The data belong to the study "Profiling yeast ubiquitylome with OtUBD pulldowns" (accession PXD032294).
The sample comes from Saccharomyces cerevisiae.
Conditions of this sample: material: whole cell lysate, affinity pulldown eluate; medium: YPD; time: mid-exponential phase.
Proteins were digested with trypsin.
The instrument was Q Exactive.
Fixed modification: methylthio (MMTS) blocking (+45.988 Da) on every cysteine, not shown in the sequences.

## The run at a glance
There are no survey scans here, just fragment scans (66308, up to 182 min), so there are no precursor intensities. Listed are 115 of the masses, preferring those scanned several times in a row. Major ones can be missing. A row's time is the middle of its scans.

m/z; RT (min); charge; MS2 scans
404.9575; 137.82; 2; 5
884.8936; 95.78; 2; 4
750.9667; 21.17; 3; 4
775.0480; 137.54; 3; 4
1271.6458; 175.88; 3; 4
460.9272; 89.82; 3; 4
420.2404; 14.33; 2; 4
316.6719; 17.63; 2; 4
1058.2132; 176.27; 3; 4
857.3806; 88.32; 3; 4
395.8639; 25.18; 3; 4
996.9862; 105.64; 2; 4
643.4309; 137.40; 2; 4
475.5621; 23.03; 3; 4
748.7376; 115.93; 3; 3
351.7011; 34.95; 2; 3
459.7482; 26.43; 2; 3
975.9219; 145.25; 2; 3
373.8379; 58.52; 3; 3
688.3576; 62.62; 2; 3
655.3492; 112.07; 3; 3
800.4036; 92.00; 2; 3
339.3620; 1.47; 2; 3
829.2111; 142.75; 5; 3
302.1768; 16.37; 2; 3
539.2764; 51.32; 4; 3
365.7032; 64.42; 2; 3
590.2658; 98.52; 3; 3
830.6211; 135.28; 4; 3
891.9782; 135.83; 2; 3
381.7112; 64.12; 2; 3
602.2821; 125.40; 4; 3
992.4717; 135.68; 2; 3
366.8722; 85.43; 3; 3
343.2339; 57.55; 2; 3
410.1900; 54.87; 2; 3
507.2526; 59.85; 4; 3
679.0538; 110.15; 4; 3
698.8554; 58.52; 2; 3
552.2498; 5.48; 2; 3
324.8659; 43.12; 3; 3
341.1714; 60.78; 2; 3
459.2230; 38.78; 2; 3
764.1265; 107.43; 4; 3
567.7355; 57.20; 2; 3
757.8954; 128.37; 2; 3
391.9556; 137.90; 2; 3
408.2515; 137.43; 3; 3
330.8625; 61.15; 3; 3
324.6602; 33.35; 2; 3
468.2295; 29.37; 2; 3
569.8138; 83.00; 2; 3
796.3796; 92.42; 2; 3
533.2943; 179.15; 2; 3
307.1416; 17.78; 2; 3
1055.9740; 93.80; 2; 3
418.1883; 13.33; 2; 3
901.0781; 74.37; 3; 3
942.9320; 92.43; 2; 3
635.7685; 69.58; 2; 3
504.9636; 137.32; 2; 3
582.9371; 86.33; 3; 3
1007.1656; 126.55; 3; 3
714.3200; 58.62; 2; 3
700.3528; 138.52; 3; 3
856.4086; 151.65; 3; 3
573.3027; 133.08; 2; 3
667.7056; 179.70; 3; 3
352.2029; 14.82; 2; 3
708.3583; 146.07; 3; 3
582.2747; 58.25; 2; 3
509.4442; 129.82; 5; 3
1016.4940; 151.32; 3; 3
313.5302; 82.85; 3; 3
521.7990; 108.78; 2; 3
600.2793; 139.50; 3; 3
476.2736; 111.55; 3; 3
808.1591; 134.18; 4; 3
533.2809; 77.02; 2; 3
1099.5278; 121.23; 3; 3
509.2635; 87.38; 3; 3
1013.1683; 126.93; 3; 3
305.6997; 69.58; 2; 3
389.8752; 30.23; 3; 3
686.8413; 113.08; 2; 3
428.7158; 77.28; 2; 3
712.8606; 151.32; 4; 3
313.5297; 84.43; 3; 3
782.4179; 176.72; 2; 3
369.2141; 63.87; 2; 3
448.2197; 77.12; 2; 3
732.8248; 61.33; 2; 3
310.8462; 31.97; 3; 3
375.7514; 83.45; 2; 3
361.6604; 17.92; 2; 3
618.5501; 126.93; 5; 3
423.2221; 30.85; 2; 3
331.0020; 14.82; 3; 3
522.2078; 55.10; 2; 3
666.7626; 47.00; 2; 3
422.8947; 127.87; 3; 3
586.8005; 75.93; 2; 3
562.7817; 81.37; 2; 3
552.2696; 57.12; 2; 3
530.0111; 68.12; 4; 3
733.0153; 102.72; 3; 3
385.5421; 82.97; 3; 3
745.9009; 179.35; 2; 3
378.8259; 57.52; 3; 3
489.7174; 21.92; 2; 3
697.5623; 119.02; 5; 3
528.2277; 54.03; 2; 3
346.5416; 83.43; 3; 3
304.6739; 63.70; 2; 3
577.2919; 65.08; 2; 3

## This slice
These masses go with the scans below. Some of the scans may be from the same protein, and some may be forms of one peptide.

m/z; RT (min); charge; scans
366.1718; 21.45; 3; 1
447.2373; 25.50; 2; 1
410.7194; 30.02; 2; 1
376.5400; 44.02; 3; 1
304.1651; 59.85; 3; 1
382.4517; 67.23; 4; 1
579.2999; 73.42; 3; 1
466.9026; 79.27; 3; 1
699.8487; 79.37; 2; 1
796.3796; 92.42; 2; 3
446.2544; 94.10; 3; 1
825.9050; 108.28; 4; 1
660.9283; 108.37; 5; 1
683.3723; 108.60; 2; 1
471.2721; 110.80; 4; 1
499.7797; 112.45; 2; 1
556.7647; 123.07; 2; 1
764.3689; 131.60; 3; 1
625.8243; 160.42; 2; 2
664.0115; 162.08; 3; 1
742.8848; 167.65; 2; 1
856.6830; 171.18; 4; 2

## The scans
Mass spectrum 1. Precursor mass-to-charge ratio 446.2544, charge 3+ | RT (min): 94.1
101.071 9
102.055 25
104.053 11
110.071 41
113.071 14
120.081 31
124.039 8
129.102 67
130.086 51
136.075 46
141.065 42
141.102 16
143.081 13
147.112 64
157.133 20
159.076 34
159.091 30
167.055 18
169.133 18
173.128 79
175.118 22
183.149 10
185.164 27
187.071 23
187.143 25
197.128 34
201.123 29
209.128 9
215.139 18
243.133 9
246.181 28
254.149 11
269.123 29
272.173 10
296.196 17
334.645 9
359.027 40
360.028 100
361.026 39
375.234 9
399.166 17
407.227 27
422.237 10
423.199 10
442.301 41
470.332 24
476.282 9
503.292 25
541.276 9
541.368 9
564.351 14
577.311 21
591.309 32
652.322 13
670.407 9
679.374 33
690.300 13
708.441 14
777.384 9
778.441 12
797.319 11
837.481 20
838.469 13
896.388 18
Peak identities:
y(1) +K	147.11
y(3)++ +LL	187.14
y(4) +P	470.33
y(6) +TH	708.44
y(7) +E	837.48
b(2) +GE	187.07
y(1)-H2O	129.10
y(1)-NH3	130.09
a(2)	159.08
E immonium	102.06
H immonium	110.07
Sequence: GELSIETHPLLK 0.99
Source protein: Putative zinc metalloprotease TRE2 (TRE2, Q08693)

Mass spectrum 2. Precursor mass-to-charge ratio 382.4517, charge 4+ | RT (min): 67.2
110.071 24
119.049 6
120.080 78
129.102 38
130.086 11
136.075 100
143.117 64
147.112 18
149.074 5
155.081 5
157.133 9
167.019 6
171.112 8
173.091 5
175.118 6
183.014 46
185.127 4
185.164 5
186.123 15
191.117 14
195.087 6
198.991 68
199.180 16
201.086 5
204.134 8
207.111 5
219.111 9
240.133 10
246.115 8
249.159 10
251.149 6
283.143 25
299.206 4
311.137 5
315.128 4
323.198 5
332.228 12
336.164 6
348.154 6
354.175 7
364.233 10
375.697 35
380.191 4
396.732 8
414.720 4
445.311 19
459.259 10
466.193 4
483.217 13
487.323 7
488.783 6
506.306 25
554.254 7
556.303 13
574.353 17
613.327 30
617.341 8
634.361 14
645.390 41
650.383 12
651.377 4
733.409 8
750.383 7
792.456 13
Peak identities:
y(1) +K	147.11
y(3) +GK	332.23
y(4) +L	445.31
y(5) +E	574.35
y(6) +A	645.39
y(6)++	323.20
y(7) +F	792.46
y(7)++	396.73
y(1)-H2O	129.10
y(1)-NH3	130.09
b(2)-H2O	240.13
b(3)-H2O	354.18
b(4)-H2O	483.22
b(5)-H2O	554.25
int LGK	299.21
int NEA	315.13
int FAE	348.15
F immonium	120.08
Y immonium	136.08
Sequence: EKNEAYFAELGKK 0.98
Source protein: ADP-ribosylation factor GTPase-activating protein GCS1 (GCS1, P35197)

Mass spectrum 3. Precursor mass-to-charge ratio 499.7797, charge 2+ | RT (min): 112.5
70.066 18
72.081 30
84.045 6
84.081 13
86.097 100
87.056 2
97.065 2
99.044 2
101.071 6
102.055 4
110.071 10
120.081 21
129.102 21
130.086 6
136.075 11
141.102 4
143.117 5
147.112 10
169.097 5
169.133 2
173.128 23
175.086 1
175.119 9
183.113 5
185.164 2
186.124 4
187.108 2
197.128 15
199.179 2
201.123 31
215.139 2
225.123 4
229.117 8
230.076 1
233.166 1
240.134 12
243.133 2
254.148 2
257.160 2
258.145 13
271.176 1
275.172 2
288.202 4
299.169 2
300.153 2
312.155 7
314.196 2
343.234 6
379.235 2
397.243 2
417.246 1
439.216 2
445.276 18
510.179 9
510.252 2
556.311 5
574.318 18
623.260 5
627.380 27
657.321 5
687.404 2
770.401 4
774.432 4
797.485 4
Peak identities:
y(1) +K	147.11
y(2) +Q	275.17
y(4) +GL	445.28
y(5) +E	574.32
y(6) +L	687.40
y(7) +S	774.43
b(2) +(-17.03)-QI	225.12
b(3) +S	312.16
y(1)-H2O	129.10
y(1)-NH3	130.09
y(2)-H2O	257.16
y(2)-NH3	258.15
y(5)-H2O	556.31
a(1)	84.05
a(2)	197.13
int GLQ	299.17
int LEG	300.15
K-NH3 immonium	84.08
L/I immonium	86.10
Q immonium	101.07
E immonium	102.06
Sequence: (-17.03)-QISLEGLQK 0.99
Source protein: Endoplasmic reticulum transmembrane protein 1 (YET1, P35723)

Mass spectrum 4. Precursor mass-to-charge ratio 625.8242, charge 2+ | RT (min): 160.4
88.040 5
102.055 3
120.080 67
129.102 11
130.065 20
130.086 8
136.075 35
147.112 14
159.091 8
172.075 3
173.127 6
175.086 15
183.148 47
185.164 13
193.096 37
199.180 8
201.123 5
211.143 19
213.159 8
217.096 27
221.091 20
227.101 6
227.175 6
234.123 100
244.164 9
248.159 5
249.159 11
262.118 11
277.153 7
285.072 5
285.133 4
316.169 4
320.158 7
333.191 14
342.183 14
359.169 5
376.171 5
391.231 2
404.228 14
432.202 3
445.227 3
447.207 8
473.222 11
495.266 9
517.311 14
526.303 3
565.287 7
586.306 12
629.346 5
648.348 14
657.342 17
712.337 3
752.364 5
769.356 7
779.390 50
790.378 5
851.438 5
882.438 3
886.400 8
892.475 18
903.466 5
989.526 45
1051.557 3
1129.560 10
Peak identities:
y(1) +K	147.11
y(2) +W	333.19
y(3) +A	404.23
y(4) +L	517.31
y(5) +M	648.35
y(6) +M	779.39
y(7) +I	892.48
y(8) +P	989.53
y(8)++	495.27
b(2) +NF	262.12
b(3) +P	359.17
y(1)-H2O	129.10
y(1)-NH3	130.09
a(2)	234.12
int PI-CO	183.15
int PI	211.14
int MLA	316.17
int PIM	342.18
int IMM	376.17
int MMLA	447.21
int PIMM	473.22
int PIMML	586.31
int PIMMLA	657.34
F immonium	120.08
W immonium	159.09
Sequence: NFPIMMLAWK 0.99
Source protein: Magnesium-activated aldehyde dehydrogenase, cytosolic (ALD6, P54115)

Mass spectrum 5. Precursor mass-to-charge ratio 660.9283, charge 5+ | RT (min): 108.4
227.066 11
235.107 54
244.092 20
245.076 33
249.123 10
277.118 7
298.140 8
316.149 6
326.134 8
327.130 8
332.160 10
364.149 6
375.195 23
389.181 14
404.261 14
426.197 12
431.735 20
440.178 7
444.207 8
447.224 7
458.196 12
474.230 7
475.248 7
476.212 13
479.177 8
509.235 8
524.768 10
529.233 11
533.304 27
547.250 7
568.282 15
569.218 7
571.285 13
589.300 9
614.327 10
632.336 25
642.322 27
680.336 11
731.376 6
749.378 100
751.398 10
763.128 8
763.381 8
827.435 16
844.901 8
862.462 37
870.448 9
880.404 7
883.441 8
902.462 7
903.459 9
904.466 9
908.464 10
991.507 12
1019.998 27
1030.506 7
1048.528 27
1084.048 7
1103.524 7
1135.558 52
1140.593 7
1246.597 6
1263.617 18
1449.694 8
Peak identities:
y(3) +TKR	404.26
y(4) +E	533.30
y(6) +SE	749.38
y(6)++	375.20
y(7) +L	862.46
y(7)++	431.74
y(8) +E	991.51
y(9) +G	1048.53
y(9)++	524.77
y(10) +S	1135.56
y(10)++	568.28
y(11) +Q	1263.62
y(12) +W	1449.69
y(17)++	1020.00
y(18)++ +K	1084.05
y(19)++ +I	1140.59
y(21)+++ +TV	827.44
y(22)+++ +E	870.45
y(23)+++ +N	908.46
b(2) +SF	235.11
b(3) +E	364.15
b(4) +D	479.18
b(12)++	680.34
y(9)-H2O	1030.51
y(11)-NH3	1246.60
y(14)-NH3++	844.90
int ED-H2O	227.07
int NE	244.09
int ED	245.08
int FE-CO	249.12
int FE	277.12
int VNET	444.21
Sequence: SFEDVNETVIKPHVQQWQSGELSEETKR 0.99
Source protein: ADP-ribosylation factor GTPase-activating protein GCS1 (GCS1, P35197)

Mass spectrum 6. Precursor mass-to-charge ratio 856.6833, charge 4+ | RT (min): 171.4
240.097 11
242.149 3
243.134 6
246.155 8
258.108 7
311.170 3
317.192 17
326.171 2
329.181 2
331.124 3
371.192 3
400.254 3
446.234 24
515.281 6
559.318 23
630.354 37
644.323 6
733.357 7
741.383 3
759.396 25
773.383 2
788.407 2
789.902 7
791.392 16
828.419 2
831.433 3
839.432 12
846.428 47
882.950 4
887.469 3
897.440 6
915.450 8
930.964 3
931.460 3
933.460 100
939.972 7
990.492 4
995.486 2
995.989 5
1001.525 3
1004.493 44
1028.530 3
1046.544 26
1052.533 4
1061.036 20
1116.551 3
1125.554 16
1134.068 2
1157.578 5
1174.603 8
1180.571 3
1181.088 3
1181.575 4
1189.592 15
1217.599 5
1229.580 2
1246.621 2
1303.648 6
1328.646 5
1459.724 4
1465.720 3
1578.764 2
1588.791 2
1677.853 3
Peak identities:
y(9)	933.46
y(10) +I	1046.54
y(12) +NG	1217.60
y(15)++ +NHL	791.39
b(12)	1465.72
b(12)++	733.36
b(13) +L	1578.76
b(13)++	789.90
b(19)+++	773.38
y(9)-H2O	915.45
y(10)-H2O	1028.53
y(16)-H2O	1677.85
y(16)-H2O++	839.43
y(22)-NH3++	1229.58
Sequence: DYQIKGLQWM(+15.99)VSLFNNHLNGILADEMGLGK selected as M+3 0.35
Source protein: Transcription regulatory protein SNF2 (SNF2, P22082), if the peptide is right

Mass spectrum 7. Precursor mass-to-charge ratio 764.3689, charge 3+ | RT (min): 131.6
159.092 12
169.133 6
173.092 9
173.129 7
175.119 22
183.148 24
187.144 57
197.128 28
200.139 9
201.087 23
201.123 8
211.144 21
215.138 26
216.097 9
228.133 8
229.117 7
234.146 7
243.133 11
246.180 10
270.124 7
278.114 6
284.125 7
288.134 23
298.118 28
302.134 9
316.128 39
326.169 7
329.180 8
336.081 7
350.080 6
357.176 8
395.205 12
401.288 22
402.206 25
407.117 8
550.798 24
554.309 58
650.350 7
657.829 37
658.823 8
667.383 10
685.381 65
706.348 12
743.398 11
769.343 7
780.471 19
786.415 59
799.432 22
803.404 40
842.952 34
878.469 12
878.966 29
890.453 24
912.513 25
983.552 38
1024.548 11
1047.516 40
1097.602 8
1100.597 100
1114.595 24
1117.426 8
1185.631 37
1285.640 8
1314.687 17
Peak identities:
y(1) +R	175.12
y(3) +II	401.29
y(13)++	685.38
y(15)++ +SN(+0.98)	786.42
y(16)++ +I	842.95
y(17)++ +A	878.47
b(2) +EA	201.09
b(3) +C	350.08
a(2)	173.09
int GGL	228.13
int PDI	326.17
W immonium	159.09
Sequence: EACWAISN(+0.98)ASSGGLQRPDIIR 0.85
Source protein: Importin subunit alpha (SRP1, Q02821)

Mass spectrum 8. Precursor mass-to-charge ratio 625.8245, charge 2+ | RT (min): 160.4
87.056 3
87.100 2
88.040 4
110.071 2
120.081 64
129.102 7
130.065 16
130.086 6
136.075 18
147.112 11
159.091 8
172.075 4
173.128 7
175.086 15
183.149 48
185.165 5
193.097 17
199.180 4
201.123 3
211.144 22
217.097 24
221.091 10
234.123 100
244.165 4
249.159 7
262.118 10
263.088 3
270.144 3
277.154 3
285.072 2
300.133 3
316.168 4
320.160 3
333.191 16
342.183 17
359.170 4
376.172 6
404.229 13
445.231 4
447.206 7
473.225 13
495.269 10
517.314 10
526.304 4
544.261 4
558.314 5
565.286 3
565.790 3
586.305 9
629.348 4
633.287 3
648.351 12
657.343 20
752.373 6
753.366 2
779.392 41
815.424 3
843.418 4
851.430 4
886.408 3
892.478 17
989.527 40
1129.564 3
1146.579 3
Same precursor as scan 4 and at about the same time. Shared peaks include scan 4's y(2), y(3), y(4), y(5), y(6), y(7), y(8) and y(8)++.
Peak identities:
y(1) +K	147.11
y(2) +W	333.19
y(3) +A	404.23
y(4) +L	517.31
y(5) +M	648.35
y(6) +M	779.39
y(7) +I	892.48
y(8) +P	989.53
y(8)++	495.27
b(2) +NF	262.12
b(3) +P	359.17
y(1)-H2O	129.10
y(1)-NH3	130.09
y(2)-NH3	316.17
a(1)	87.06
a(2)	234.12
int PI-CO	183.15
int PI	211.14
int MM	263.09
int PIM	342.18
int IMM	376.17
int MMLA	447.21
int PIMM	473.23
int PIMML	586.31
int PIMMLA	657.34
F immonium	120.08
W immonium	159.09
Sequence: NFPIMMLAWK 0.99
Source protein: Magnesium-activated aldehyde dehydrogenase, cytosolic (ALD6, P54115)

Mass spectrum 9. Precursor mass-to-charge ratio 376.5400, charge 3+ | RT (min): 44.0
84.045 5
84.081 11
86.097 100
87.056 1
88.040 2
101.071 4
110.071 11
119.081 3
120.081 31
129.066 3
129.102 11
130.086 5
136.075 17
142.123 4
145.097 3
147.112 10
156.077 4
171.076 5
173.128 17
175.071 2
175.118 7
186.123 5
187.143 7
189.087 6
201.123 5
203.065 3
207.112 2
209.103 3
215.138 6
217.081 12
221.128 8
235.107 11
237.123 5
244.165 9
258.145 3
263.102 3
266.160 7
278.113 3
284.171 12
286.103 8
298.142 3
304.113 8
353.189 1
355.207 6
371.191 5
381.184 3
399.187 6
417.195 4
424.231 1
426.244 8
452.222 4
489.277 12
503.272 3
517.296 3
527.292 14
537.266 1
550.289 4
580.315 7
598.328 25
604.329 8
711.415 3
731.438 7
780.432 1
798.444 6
Peak identities:
y(1) +K	147.11
y(2) +H	284.17
y(3) +A	355.21
y(4) +A	426.24
y(5) +T	527.29
y(6) +A	598.33
y(7) +I	711.42
y(8) +S	798.44
b(2) +IT	215.14
b(4) +DS	417.20
y(1)-H2O	129.10
y(1)-NH3	130.09
y(2)-H2O	266.16
y(6)-H2O	580.32
y(8)-H2O	780.43
b(4)-H2O	399.19
a(2)	187.14
int SI-CO	173.13
int DS-CO	175.07
int TD-CO	189.09
int SI	201.12
int DS	203.07
int AH	209.10
int TD	217.08
int TDS-H2O	286.10
int TDS	304.11
int TAAH	381.18
K-NH3 immonium	84.08
L/I immonium	86.10
D immonium	88.04
H immonium	110.07
Sequence: ITDSIATAAHK 0.99
Source protein: Uncharacterized protein YPR148C (YPR148C, Q06523)

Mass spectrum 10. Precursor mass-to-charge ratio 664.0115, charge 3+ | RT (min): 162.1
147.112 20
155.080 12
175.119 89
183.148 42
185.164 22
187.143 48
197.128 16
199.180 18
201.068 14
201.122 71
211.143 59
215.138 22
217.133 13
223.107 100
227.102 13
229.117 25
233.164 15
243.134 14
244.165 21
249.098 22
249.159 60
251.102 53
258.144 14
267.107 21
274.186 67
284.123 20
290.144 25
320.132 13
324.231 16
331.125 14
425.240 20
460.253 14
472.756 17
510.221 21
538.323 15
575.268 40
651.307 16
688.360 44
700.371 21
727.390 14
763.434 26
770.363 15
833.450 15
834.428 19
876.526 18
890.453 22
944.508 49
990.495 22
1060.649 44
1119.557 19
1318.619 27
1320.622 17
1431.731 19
Peak identities: none
Sequence: no reliable match

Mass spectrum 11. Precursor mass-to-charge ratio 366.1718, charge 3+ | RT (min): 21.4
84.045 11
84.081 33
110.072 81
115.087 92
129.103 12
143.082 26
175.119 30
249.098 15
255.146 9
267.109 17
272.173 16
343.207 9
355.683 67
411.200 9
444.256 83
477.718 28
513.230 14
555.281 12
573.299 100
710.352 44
Peak identities:
y(1) +R	175.12
y(2) +P	272.17
y(3) +A	343.21
y(4) +T	444.26
y(5) +E	573.30
y(6) +H	710.35
y(6)++	355.68
y(8)++ +DE	477.72
b(2) +AA	143.08
y(2)-NH3	255.15
y(7)-H2O++	411.20
a(2)	115.09
int EH-H2O	249.10
int EH	267.11
E-H2O immonium	84.05
H immonium	110.07
Sequence: AADEHETAPR 0.99
Source protein: Long-chain-fatty-acid--CoA ligase 3 (FAA3, P39002) (or a close relative)

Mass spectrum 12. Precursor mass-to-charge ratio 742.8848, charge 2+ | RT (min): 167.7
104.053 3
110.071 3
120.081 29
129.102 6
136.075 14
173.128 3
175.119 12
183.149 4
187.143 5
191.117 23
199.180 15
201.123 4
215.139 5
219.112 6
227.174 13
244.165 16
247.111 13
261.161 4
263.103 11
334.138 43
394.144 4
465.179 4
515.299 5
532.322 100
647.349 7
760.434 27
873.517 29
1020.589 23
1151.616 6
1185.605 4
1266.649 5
Peak identities: none
Sequence: no reliable match

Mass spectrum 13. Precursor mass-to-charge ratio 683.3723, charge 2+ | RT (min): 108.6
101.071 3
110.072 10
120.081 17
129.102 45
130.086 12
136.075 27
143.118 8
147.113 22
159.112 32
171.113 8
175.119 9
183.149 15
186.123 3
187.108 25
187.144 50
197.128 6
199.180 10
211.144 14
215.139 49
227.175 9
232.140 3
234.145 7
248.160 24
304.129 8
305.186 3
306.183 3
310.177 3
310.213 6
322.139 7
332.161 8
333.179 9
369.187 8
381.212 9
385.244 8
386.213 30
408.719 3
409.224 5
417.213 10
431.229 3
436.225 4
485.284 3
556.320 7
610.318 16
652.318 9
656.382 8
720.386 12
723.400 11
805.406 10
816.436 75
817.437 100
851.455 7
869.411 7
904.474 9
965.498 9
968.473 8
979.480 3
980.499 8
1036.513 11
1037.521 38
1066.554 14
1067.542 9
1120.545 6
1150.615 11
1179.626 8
Peak identities:
y(1) +K	147.11
y(2) +S	234.15
y(3) +F	381.21
y(5) +TQ	610.32
y(6) +L	723.40
y(7) +Q	851.46
y(8) +N	965.50
y(9) +T	1066.55
y(10) +L	1179.63
b(2) +SV	187.11
y(1)-H2O	129.10
y(1)-NH3	130.09
a(2)	159.11
Q immonium	101.07
F immonium	120.08
Sequence: SVLTNQLTQFSK 0.99
Source protein: Protein COS9 (COS9, P36034)

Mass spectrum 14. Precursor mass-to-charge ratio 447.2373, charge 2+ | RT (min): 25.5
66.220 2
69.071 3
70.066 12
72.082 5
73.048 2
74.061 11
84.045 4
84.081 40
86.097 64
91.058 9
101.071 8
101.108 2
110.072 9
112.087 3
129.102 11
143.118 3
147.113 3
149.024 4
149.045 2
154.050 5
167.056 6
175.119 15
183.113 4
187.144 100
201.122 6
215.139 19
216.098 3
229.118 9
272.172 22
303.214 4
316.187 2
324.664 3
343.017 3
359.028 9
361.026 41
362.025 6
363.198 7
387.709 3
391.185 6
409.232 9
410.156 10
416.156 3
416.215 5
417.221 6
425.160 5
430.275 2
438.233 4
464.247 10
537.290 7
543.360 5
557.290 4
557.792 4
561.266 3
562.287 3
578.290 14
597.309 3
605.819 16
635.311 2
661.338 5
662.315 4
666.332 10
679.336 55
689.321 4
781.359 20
Peak identities:
y(1) +R	175.12
y(3) +ST	363.20
y(4) +T	464.25
y(5) +N	578.29
y(6) +T	679.34
b(2) +TL	215.14
b(3) +T	316.19
y(5)-NH3	561.27
y(6)-NH3	662.32
y(7)-H2O++	387.71
a(1)	74.06
a(2)	187.14
prec-H2O++	438.23
int TN	216.10
L/I immonium	86.10
R-NH3 immonium	112.09
Sequence: TLTNTSTR 0.99
Source protein: Long-chain-fatty-acid--CoA ligase 3 (FAA3, P39002)

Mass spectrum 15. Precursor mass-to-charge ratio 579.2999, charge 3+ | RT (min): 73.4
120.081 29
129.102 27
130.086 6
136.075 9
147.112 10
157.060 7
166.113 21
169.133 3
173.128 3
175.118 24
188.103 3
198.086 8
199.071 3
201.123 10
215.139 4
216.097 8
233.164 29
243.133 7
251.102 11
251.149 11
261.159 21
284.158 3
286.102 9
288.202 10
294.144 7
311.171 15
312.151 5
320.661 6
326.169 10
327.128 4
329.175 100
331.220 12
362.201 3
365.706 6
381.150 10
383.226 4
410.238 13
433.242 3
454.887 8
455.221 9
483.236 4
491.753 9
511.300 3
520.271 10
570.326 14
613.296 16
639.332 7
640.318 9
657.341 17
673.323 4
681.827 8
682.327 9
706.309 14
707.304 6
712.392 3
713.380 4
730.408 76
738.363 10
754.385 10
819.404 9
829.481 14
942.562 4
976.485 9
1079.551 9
Peak identities:
y(1) +R	175.12
y(2) +R	331.22
y(2)++	166.11
y(5) +PND	657.34
y(5)++	329.18
y(8)++ +PID	491.75
y(10)++ +NE	613.30
y(11)++ +H	681.83
y(11)+++	454.89
y(12)++ +I	738.36
b(2) +FL	261.16
b(4) +IH	511.30
b(6) +NE	754.39
b(9) +PID	1079.55
y(5)-H2O	639.33
y(5)-NH3	640.32
y(5)-NH3++	320.66
a(2)	233.16
int IH	251.15
int PID	326.17
int DPN	327.13
int HNE	381.15
F immonium	120.08
y(11)+++ isotope	455.22
y(11)++ isotope	682.33
Sequence: FLIHNEPIDPNDRR 0.99
Source protein: Long-chain-fatty-acid--CoA ligase 3 (FAA3, P39002)
Further peaks fit a co-eluting peptide: QSIVPLSATNK [z=2] - y(1) 147.11, b(2) 216.10, y(3) 362.20, y(4) 433.24, y(5) 520.27, y(7) 730.41, y(9) 942.56

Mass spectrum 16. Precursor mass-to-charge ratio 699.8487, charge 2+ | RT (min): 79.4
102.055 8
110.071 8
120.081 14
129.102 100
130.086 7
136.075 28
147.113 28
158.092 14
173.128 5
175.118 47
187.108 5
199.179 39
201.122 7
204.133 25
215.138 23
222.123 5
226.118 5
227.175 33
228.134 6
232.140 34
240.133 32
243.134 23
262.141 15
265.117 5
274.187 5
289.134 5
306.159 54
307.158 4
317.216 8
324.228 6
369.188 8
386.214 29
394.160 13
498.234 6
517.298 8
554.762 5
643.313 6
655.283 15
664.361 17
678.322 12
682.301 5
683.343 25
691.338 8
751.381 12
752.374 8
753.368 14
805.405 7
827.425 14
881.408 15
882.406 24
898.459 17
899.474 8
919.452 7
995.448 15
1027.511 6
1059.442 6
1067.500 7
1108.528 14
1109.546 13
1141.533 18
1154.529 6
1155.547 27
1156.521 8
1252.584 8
Compared with scan 2, this peptide measures about 128.09 Da lighter. Shared peaks include that scan's y(1). Moved by the same mass: that scan's y(3) to 204.13 (y(2) here), y(4) to 317.22 (y(3) here), y(6) to 517.30 (y(5) here), y(7) to 664.36 (y(6) here).
Peak identities:
y(1) +K	147.11
y(2) +G	204.13
y(3) +L	317.22
y(5) +AE	517.30
y(6) +F	664.36
y(7) +Y	827.43
y(8) +A	898.46
y(9) +E	1027.51
y(10) +N	1141.53
b(7)	882.41
b(11)	1252.58
y(1)-H2O	129.10
y(1)-NH3	130.09
y(2)-NH3	187.11
b(2)-H2O	240.13
a(1)	102.06
prec-NH3++	691.34
F immonium	120.08
Y immonium	136.08
Sequence: EKNEAYFAELGK 0.99
Source protein: ADP-ribosylation factor GTPase-activating protein GCS1 (GCS1, P35197)

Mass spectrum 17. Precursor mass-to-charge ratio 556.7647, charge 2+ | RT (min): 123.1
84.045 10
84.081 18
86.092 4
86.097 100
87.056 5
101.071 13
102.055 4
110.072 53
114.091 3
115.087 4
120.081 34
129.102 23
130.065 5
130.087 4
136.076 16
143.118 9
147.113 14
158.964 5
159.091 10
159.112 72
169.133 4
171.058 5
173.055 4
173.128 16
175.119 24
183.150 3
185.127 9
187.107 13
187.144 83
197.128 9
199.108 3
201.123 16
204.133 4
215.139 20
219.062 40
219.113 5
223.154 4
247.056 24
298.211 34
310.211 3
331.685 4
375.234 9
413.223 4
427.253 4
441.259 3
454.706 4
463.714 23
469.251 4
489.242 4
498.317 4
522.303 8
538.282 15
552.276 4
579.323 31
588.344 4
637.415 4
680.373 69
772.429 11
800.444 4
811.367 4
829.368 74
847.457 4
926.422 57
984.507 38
Peak identities:
y(1) +R	175.12
y(3) +LS	375.23
y(4) +F	522.30
y(5) +G	579.32
y(6) +T	680.37
y(7) +C	829.37
y(8) +P	926.42
y(8)++	463.71
b(2) +SV	187.11
y(6)-H2O++	331.69
y(8)-H2O++	454.71
a(2)	159.11
int VP-CO	169.13
int LS-CO	173.13
int VP	197.13
int LS	201.12
int PC-CO	219.06
int PC	247.06
L/I immonium	86.10
F immonium	120.08
Sequence: SVPCTGFLSR 0.99
Source protein: Long-chain-fatty-acid--CoA ligase 3 (FAA3, P39002)

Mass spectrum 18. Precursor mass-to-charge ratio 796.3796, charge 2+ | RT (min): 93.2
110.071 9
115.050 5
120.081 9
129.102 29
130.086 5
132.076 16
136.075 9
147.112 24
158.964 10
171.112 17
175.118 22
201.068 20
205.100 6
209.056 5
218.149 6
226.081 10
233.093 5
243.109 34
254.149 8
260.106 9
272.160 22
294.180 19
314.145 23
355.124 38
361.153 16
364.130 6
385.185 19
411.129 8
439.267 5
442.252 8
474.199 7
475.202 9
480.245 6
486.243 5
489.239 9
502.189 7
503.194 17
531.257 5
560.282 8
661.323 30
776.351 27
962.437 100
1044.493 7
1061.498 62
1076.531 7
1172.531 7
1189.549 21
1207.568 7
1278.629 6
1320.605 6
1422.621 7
Peak identities:
y(1) +R	175.12
y(4) +GQE	489.24
y(5) +A	560.28
y(6) +T	661.32
y(7) +D	776.35
y(8) +W	962.44
y(9) +V	1061.50
y(10) +Q	1189.55
y(11) +M	1320.61
b(2) +VA	171.11
b(3) +T	272.16
b(5) +MQ	531.26
y(10)-NH3	1172.53
b(3)-H2O	254.15
b(4)-H2O	385.19
int TM-CO	205.10
int TM	233.09
int MQ	260.11
int TMQ	361.15
int WDTA	474.20
Sequence: VATMQVWDTAGQER 0.99
Source protein: Ypt/Rab-type GTPase YPT7 (YPT7, P32939)

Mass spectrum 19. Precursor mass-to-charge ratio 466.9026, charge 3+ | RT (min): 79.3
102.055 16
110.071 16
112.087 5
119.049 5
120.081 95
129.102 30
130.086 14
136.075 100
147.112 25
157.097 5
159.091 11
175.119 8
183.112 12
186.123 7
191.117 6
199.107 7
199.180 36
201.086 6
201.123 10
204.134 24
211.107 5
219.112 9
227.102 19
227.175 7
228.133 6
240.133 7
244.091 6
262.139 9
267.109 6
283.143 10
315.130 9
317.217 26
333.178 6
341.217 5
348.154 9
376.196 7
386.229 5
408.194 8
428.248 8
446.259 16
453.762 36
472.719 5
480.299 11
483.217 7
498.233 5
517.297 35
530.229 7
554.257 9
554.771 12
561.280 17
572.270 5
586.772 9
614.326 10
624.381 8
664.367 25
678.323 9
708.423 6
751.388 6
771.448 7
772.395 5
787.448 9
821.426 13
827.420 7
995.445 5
The same neutral mass as scan 16, in a different charge state and at about the same time. The peaks in common include scan 16's y(1), y(2), y(3), y(5), y(6) and y(7).
Peak identities:
y(1) +K	147.11
y(2) +G	204.13
y(3) +L	317.22
y(4) +E	446.26
y(5) +A	517.30
y(6) +F	664.37
y(7) +Y	827.42
b(5)	572.27
y(1)-H2O	129.10
y(1)-NH3	130.09
y(2)-H2O	186.12
y(4)-H2O	428.25
b(2)-H2O	240.13
b(4)-H2O	483.22
b(5)-H2O	554.26
a(1)	102.06
int FA-CO	191.12
int EA	201.09
int FA	219.11
int NE	244.09
int NEA	315.13
int FAE	348.15
F immonium	120.08
Y immonium	136.08
Sequence: EKNEAYFAELGK 0.99
Source protein: ADP-ribosylation factor GTPase-activating protein GCS1 (GCS1, P35197)

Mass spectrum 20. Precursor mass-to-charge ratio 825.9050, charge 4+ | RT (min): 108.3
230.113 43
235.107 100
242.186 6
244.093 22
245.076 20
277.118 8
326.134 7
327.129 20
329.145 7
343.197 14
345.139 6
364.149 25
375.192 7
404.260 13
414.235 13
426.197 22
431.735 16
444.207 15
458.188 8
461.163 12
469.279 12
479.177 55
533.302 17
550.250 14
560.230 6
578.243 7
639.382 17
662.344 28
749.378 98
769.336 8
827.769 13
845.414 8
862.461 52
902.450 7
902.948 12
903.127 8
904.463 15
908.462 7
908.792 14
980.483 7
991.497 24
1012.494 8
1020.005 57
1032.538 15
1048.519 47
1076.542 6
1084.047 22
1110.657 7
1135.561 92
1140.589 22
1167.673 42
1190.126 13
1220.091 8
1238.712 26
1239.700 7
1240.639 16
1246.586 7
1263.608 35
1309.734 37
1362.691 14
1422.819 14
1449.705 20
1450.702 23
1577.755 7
The same neutral mass as scan 5, at another charge and at about the same time. Shared peaks include that scan's y(9), y(10), y(11), y(12), y(17)++, y(18)++, y(19)++ and y(23)+++.
Peak identities:
y(3) +TKR	404.26
y(4) +E	533.30
y(5) +E	662.34
y(6) +S	749.38
y(6)++	375.19
y(7) +L	862.46
y(7)++	431.74
y(8) +E	991.50
y(9) +G	1048.52
y(10) +S	1135.56
y(11) +Q	1263.61
y(12) +W	1449.71
y(13) +Q	1577.76
y(15)++ +VQ	902.95
y(17)++ +PH	1020.01
y(18)++ +K	1084.05
y(19)++ +I	1140.59
y(20)++ +V	1190.13
y(21)++ +T	1240.64
y(23)+++ +NE	908.46
b(2) +SF	235.11
b(3) +E	364.15
b(4) +D	479.18
b(5) +V	578.24
b(21)++	1220.09
y(11)-NH3	1246.59
b(4)-H2O	461.16
b(5)-H2O	560.23
a(5)	550.25
int IK	242.19
int NE	244.09
int ED	245.08
int FE	277.12
int NET-H2O	327.13
int DVN	329.15
int NET	345.14
int VNET	444.21
int EDVN	458.19
y(23)+++ isotope	908.79
y(12) isotope	1450.70
Sequence: SFEDVNETVIKPHVQQWQSGELSEETKR 0.99
Source protein: ADP-ribosylation factor GTPase-activating protein GCS1 (GCS1, P35197)

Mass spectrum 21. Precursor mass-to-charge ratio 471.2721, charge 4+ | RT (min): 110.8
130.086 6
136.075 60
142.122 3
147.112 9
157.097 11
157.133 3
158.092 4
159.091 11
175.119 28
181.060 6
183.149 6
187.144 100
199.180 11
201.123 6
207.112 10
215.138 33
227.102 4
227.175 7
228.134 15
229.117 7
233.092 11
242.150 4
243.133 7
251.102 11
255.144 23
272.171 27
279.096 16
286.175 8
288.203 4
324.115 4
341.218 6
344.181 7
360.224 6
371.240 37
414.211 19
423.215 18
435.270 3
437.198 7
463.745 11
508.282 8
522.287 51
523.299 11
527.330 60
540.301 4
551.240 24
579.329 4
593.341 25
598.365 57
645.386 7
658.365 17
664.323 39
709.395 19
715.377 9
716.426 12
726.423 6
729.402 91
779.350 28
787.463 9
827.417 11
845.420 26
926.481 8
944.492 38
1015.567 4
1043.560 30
Peak identities:
y(1) +R	175.12
y(2) +P	272.17
y(3) +V	371.24
y(5) +GV	527.33
y(6) +A	598.37
y(7) +Q	726.42
b(7)	845.42
b(8) +V	944.49
b(9) +V	1043.56
b(9)++	522.29
y(1)-NH3	158.09
y(2)-NH3	255.14
y(7)-NH3	709.40
b(7)-H2O	827.42
b(7)-H2O++	414.21
b(8)-H2O	926.48
b(8)-H2O++	463.75
a(9)	1015.57
int GV	157.10
int ID-CO	201.12
int AGV	228.13
int ID	229.12
int IQ	242.15
int VIQ	341.22
Sequence: EHRPPIDVVIQAGVVPR 0.99
Source protein: Importin subunit alpha (SRP1, Q02821)

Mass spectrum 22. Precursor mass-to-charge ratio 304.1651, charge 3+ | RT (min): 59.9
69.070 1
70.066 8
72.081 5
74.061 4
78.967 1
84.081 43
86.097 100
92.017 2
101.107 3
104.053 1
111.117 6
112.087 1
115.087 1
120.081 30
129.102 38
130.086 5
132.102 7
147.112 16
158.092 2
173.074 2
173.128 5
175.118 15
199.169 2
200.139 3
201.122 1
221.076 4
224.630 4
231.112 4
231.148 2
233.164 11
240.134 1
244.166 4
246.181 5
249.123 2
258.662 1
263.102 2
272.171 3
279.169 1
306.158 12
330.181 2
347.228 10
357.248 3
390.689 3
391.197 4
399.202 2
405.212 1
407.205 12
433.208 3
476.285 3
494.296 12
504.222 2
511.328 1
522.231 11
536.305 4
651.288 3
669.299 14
Peak identities:
y(1) +R	175.12
y(2) +M	306.16
y(3) +T	407.21
y(4) +D	522.23
y(5) +F	669.30
y(6)++ +K	399.20
y(1)-NH3	158.09
y(4)-H2O	504.22
y(5)-H2O	651.29
y(6)-NH3++	390.69
int FD	263.10
int KFD	391.20
T immonium	74.06
K-NH3 immonium	84.08
L/I immonium	86.10
K immonium	101.11
M immonium	104.05
R-NH3 immonium	112.09
F immonium	120.08
Sequence: LKFDTMR 0.99
Source protein: Uncharacterized protein YPR148C (YPR148C, Q06523)

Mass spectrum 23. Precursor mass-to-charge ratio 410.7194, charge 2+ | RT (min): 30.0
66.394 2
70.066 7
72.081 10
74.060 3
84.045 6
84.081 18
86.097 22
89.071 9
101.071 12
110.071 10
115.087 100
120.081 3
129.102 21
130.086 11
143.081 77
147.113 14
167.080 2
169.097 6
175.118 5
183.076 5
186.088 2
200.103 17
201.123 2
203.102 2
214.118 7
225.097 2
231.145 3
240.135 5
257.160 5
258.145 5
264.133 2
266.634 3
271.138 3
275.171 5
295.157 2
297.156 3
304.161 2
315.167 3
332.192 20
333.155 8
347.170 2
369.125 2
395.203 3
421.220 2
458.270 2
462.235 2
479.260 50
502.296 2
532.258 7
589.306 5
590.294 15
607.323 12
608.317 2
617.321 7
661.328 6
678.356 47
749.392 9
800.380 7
Peak identities:
y(1) +K	147.11
y(2) +Q	275.17
y(3) +G	332.19
y(4) +F	479.26
y(4)++	240.14
y(5) +Q	607.32
y(5)++	304.16
y(6) +A	678.36
y(7) +A	749.39
b(2) +AA	143.08
b(3) +A	214.12
y(1)-H2O	129.10
y(1)-NH3	130.09
y(2)-H2O	257.16
y(2)-NH3	258.15
y(3)-NH3	315.17
y(4)-NH3	462.24
y(5)-NH3	590.29
y(6)-NH3	661.33
a(2)	115.09
int GQ	186.09
int AQ	200.10
int AAQ	271.14
int QFG	333.16
int AQF	347.17
Q-NH3 immonium	84.05
K-NH3 immonium	84.08
Q immonium	101.07
F immonium	120.08
Sequence: AAAQFGQK 0.99
Source protein: ADP-ribosylation factor GTPase-activating protein GCS1 (GCS1, P35197)

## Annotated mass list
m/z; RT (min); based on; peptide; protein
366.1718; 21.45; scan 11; AADEHETAPR; FAA3 (or a close relative)
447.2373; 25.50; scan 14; TLTNTSTR; FAA3
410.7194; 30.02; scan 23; AAAQFGQK; GCS1
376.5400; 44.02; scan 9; ITDSIATAAHK; YPR148C
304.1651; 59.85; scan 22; LKFDTMR; YPR148C
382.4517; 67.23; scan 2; EKNEAYFAELGKK; GCS1
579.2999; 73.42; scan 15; FLIHNEPIDPNDRR; FAA3
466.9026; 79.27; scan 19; EKNEAYFAELGK; GCS1
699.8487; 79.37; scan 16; EKNEAYFAELGK; GCS1
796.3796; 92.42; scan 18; VATMQVWDTAGQER; YPT7
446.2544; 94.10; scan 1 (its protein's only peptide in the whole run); GELSIETHPLLK; TRE2 (rests on one peptide)
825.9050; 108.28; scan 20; SFEDVNETVIKPHVQQWQSGELSEETKR; GCS1
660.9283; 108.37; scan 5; SFEDVNETVIKPHVQQWQSGELSEETKR; GCS1
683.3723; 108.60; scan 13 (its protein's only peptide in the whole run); SVLTNQLTQFSK; COS9 (rests on one peptide)
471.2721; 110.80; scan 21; EHRPPIDVVIQAGVVPR; SRP1
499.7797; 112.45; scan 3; (-17.03)-QISLEGLQK; YET1
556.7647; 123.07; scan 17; SVPCTGFLSR; FAA3
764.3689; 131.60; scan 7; EACWAISN(+0.98)ASSGGLQRPDIIR; SRP1
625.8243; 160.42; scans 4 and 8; NFPIMMLAWK; ALD6
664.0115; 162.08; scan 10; unassigned; -
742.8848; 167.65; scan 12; unassigned; -
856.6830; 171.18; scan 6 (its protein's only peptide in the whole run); DYQIKGLQWM(+15.99)VSLFNNHLNGILADEMGLGK selected as M+3 (only a guess); SNF2, if the peptide is right (rests on one peptide)

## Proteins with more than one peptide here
- Scans 2, 5, 16, 19, 20 and 23: 4 peptides of ADP-ribosylation factor GTPase-activating protein GCS1 (GCS1, P35197). These scans cover residues 183-195 and 260-295 of its 352 residues.
- Scans 7 and 21: 2 peptides of Importin subunit alpha (SRP1, Q02821). These scans cover residues 118-134 and 402-422 of its 542 residues.
- Scans 9 and 22: 2 peptides of Uncharacterized protein YPR148C (YPR148C, Q06523). These scans cover residues 13-23 and 270-276 of its 435 residues.
- Scans 11, 14, 15 and 17: 4 peptides of Long-chain-fatty-acid--CoA ligase 3 (FAA3, P39002). These scans cover residues 12-21, 199-212, 340-347 and 400-409 of its 694 residues. 1 of the peptides could also come from a close relative.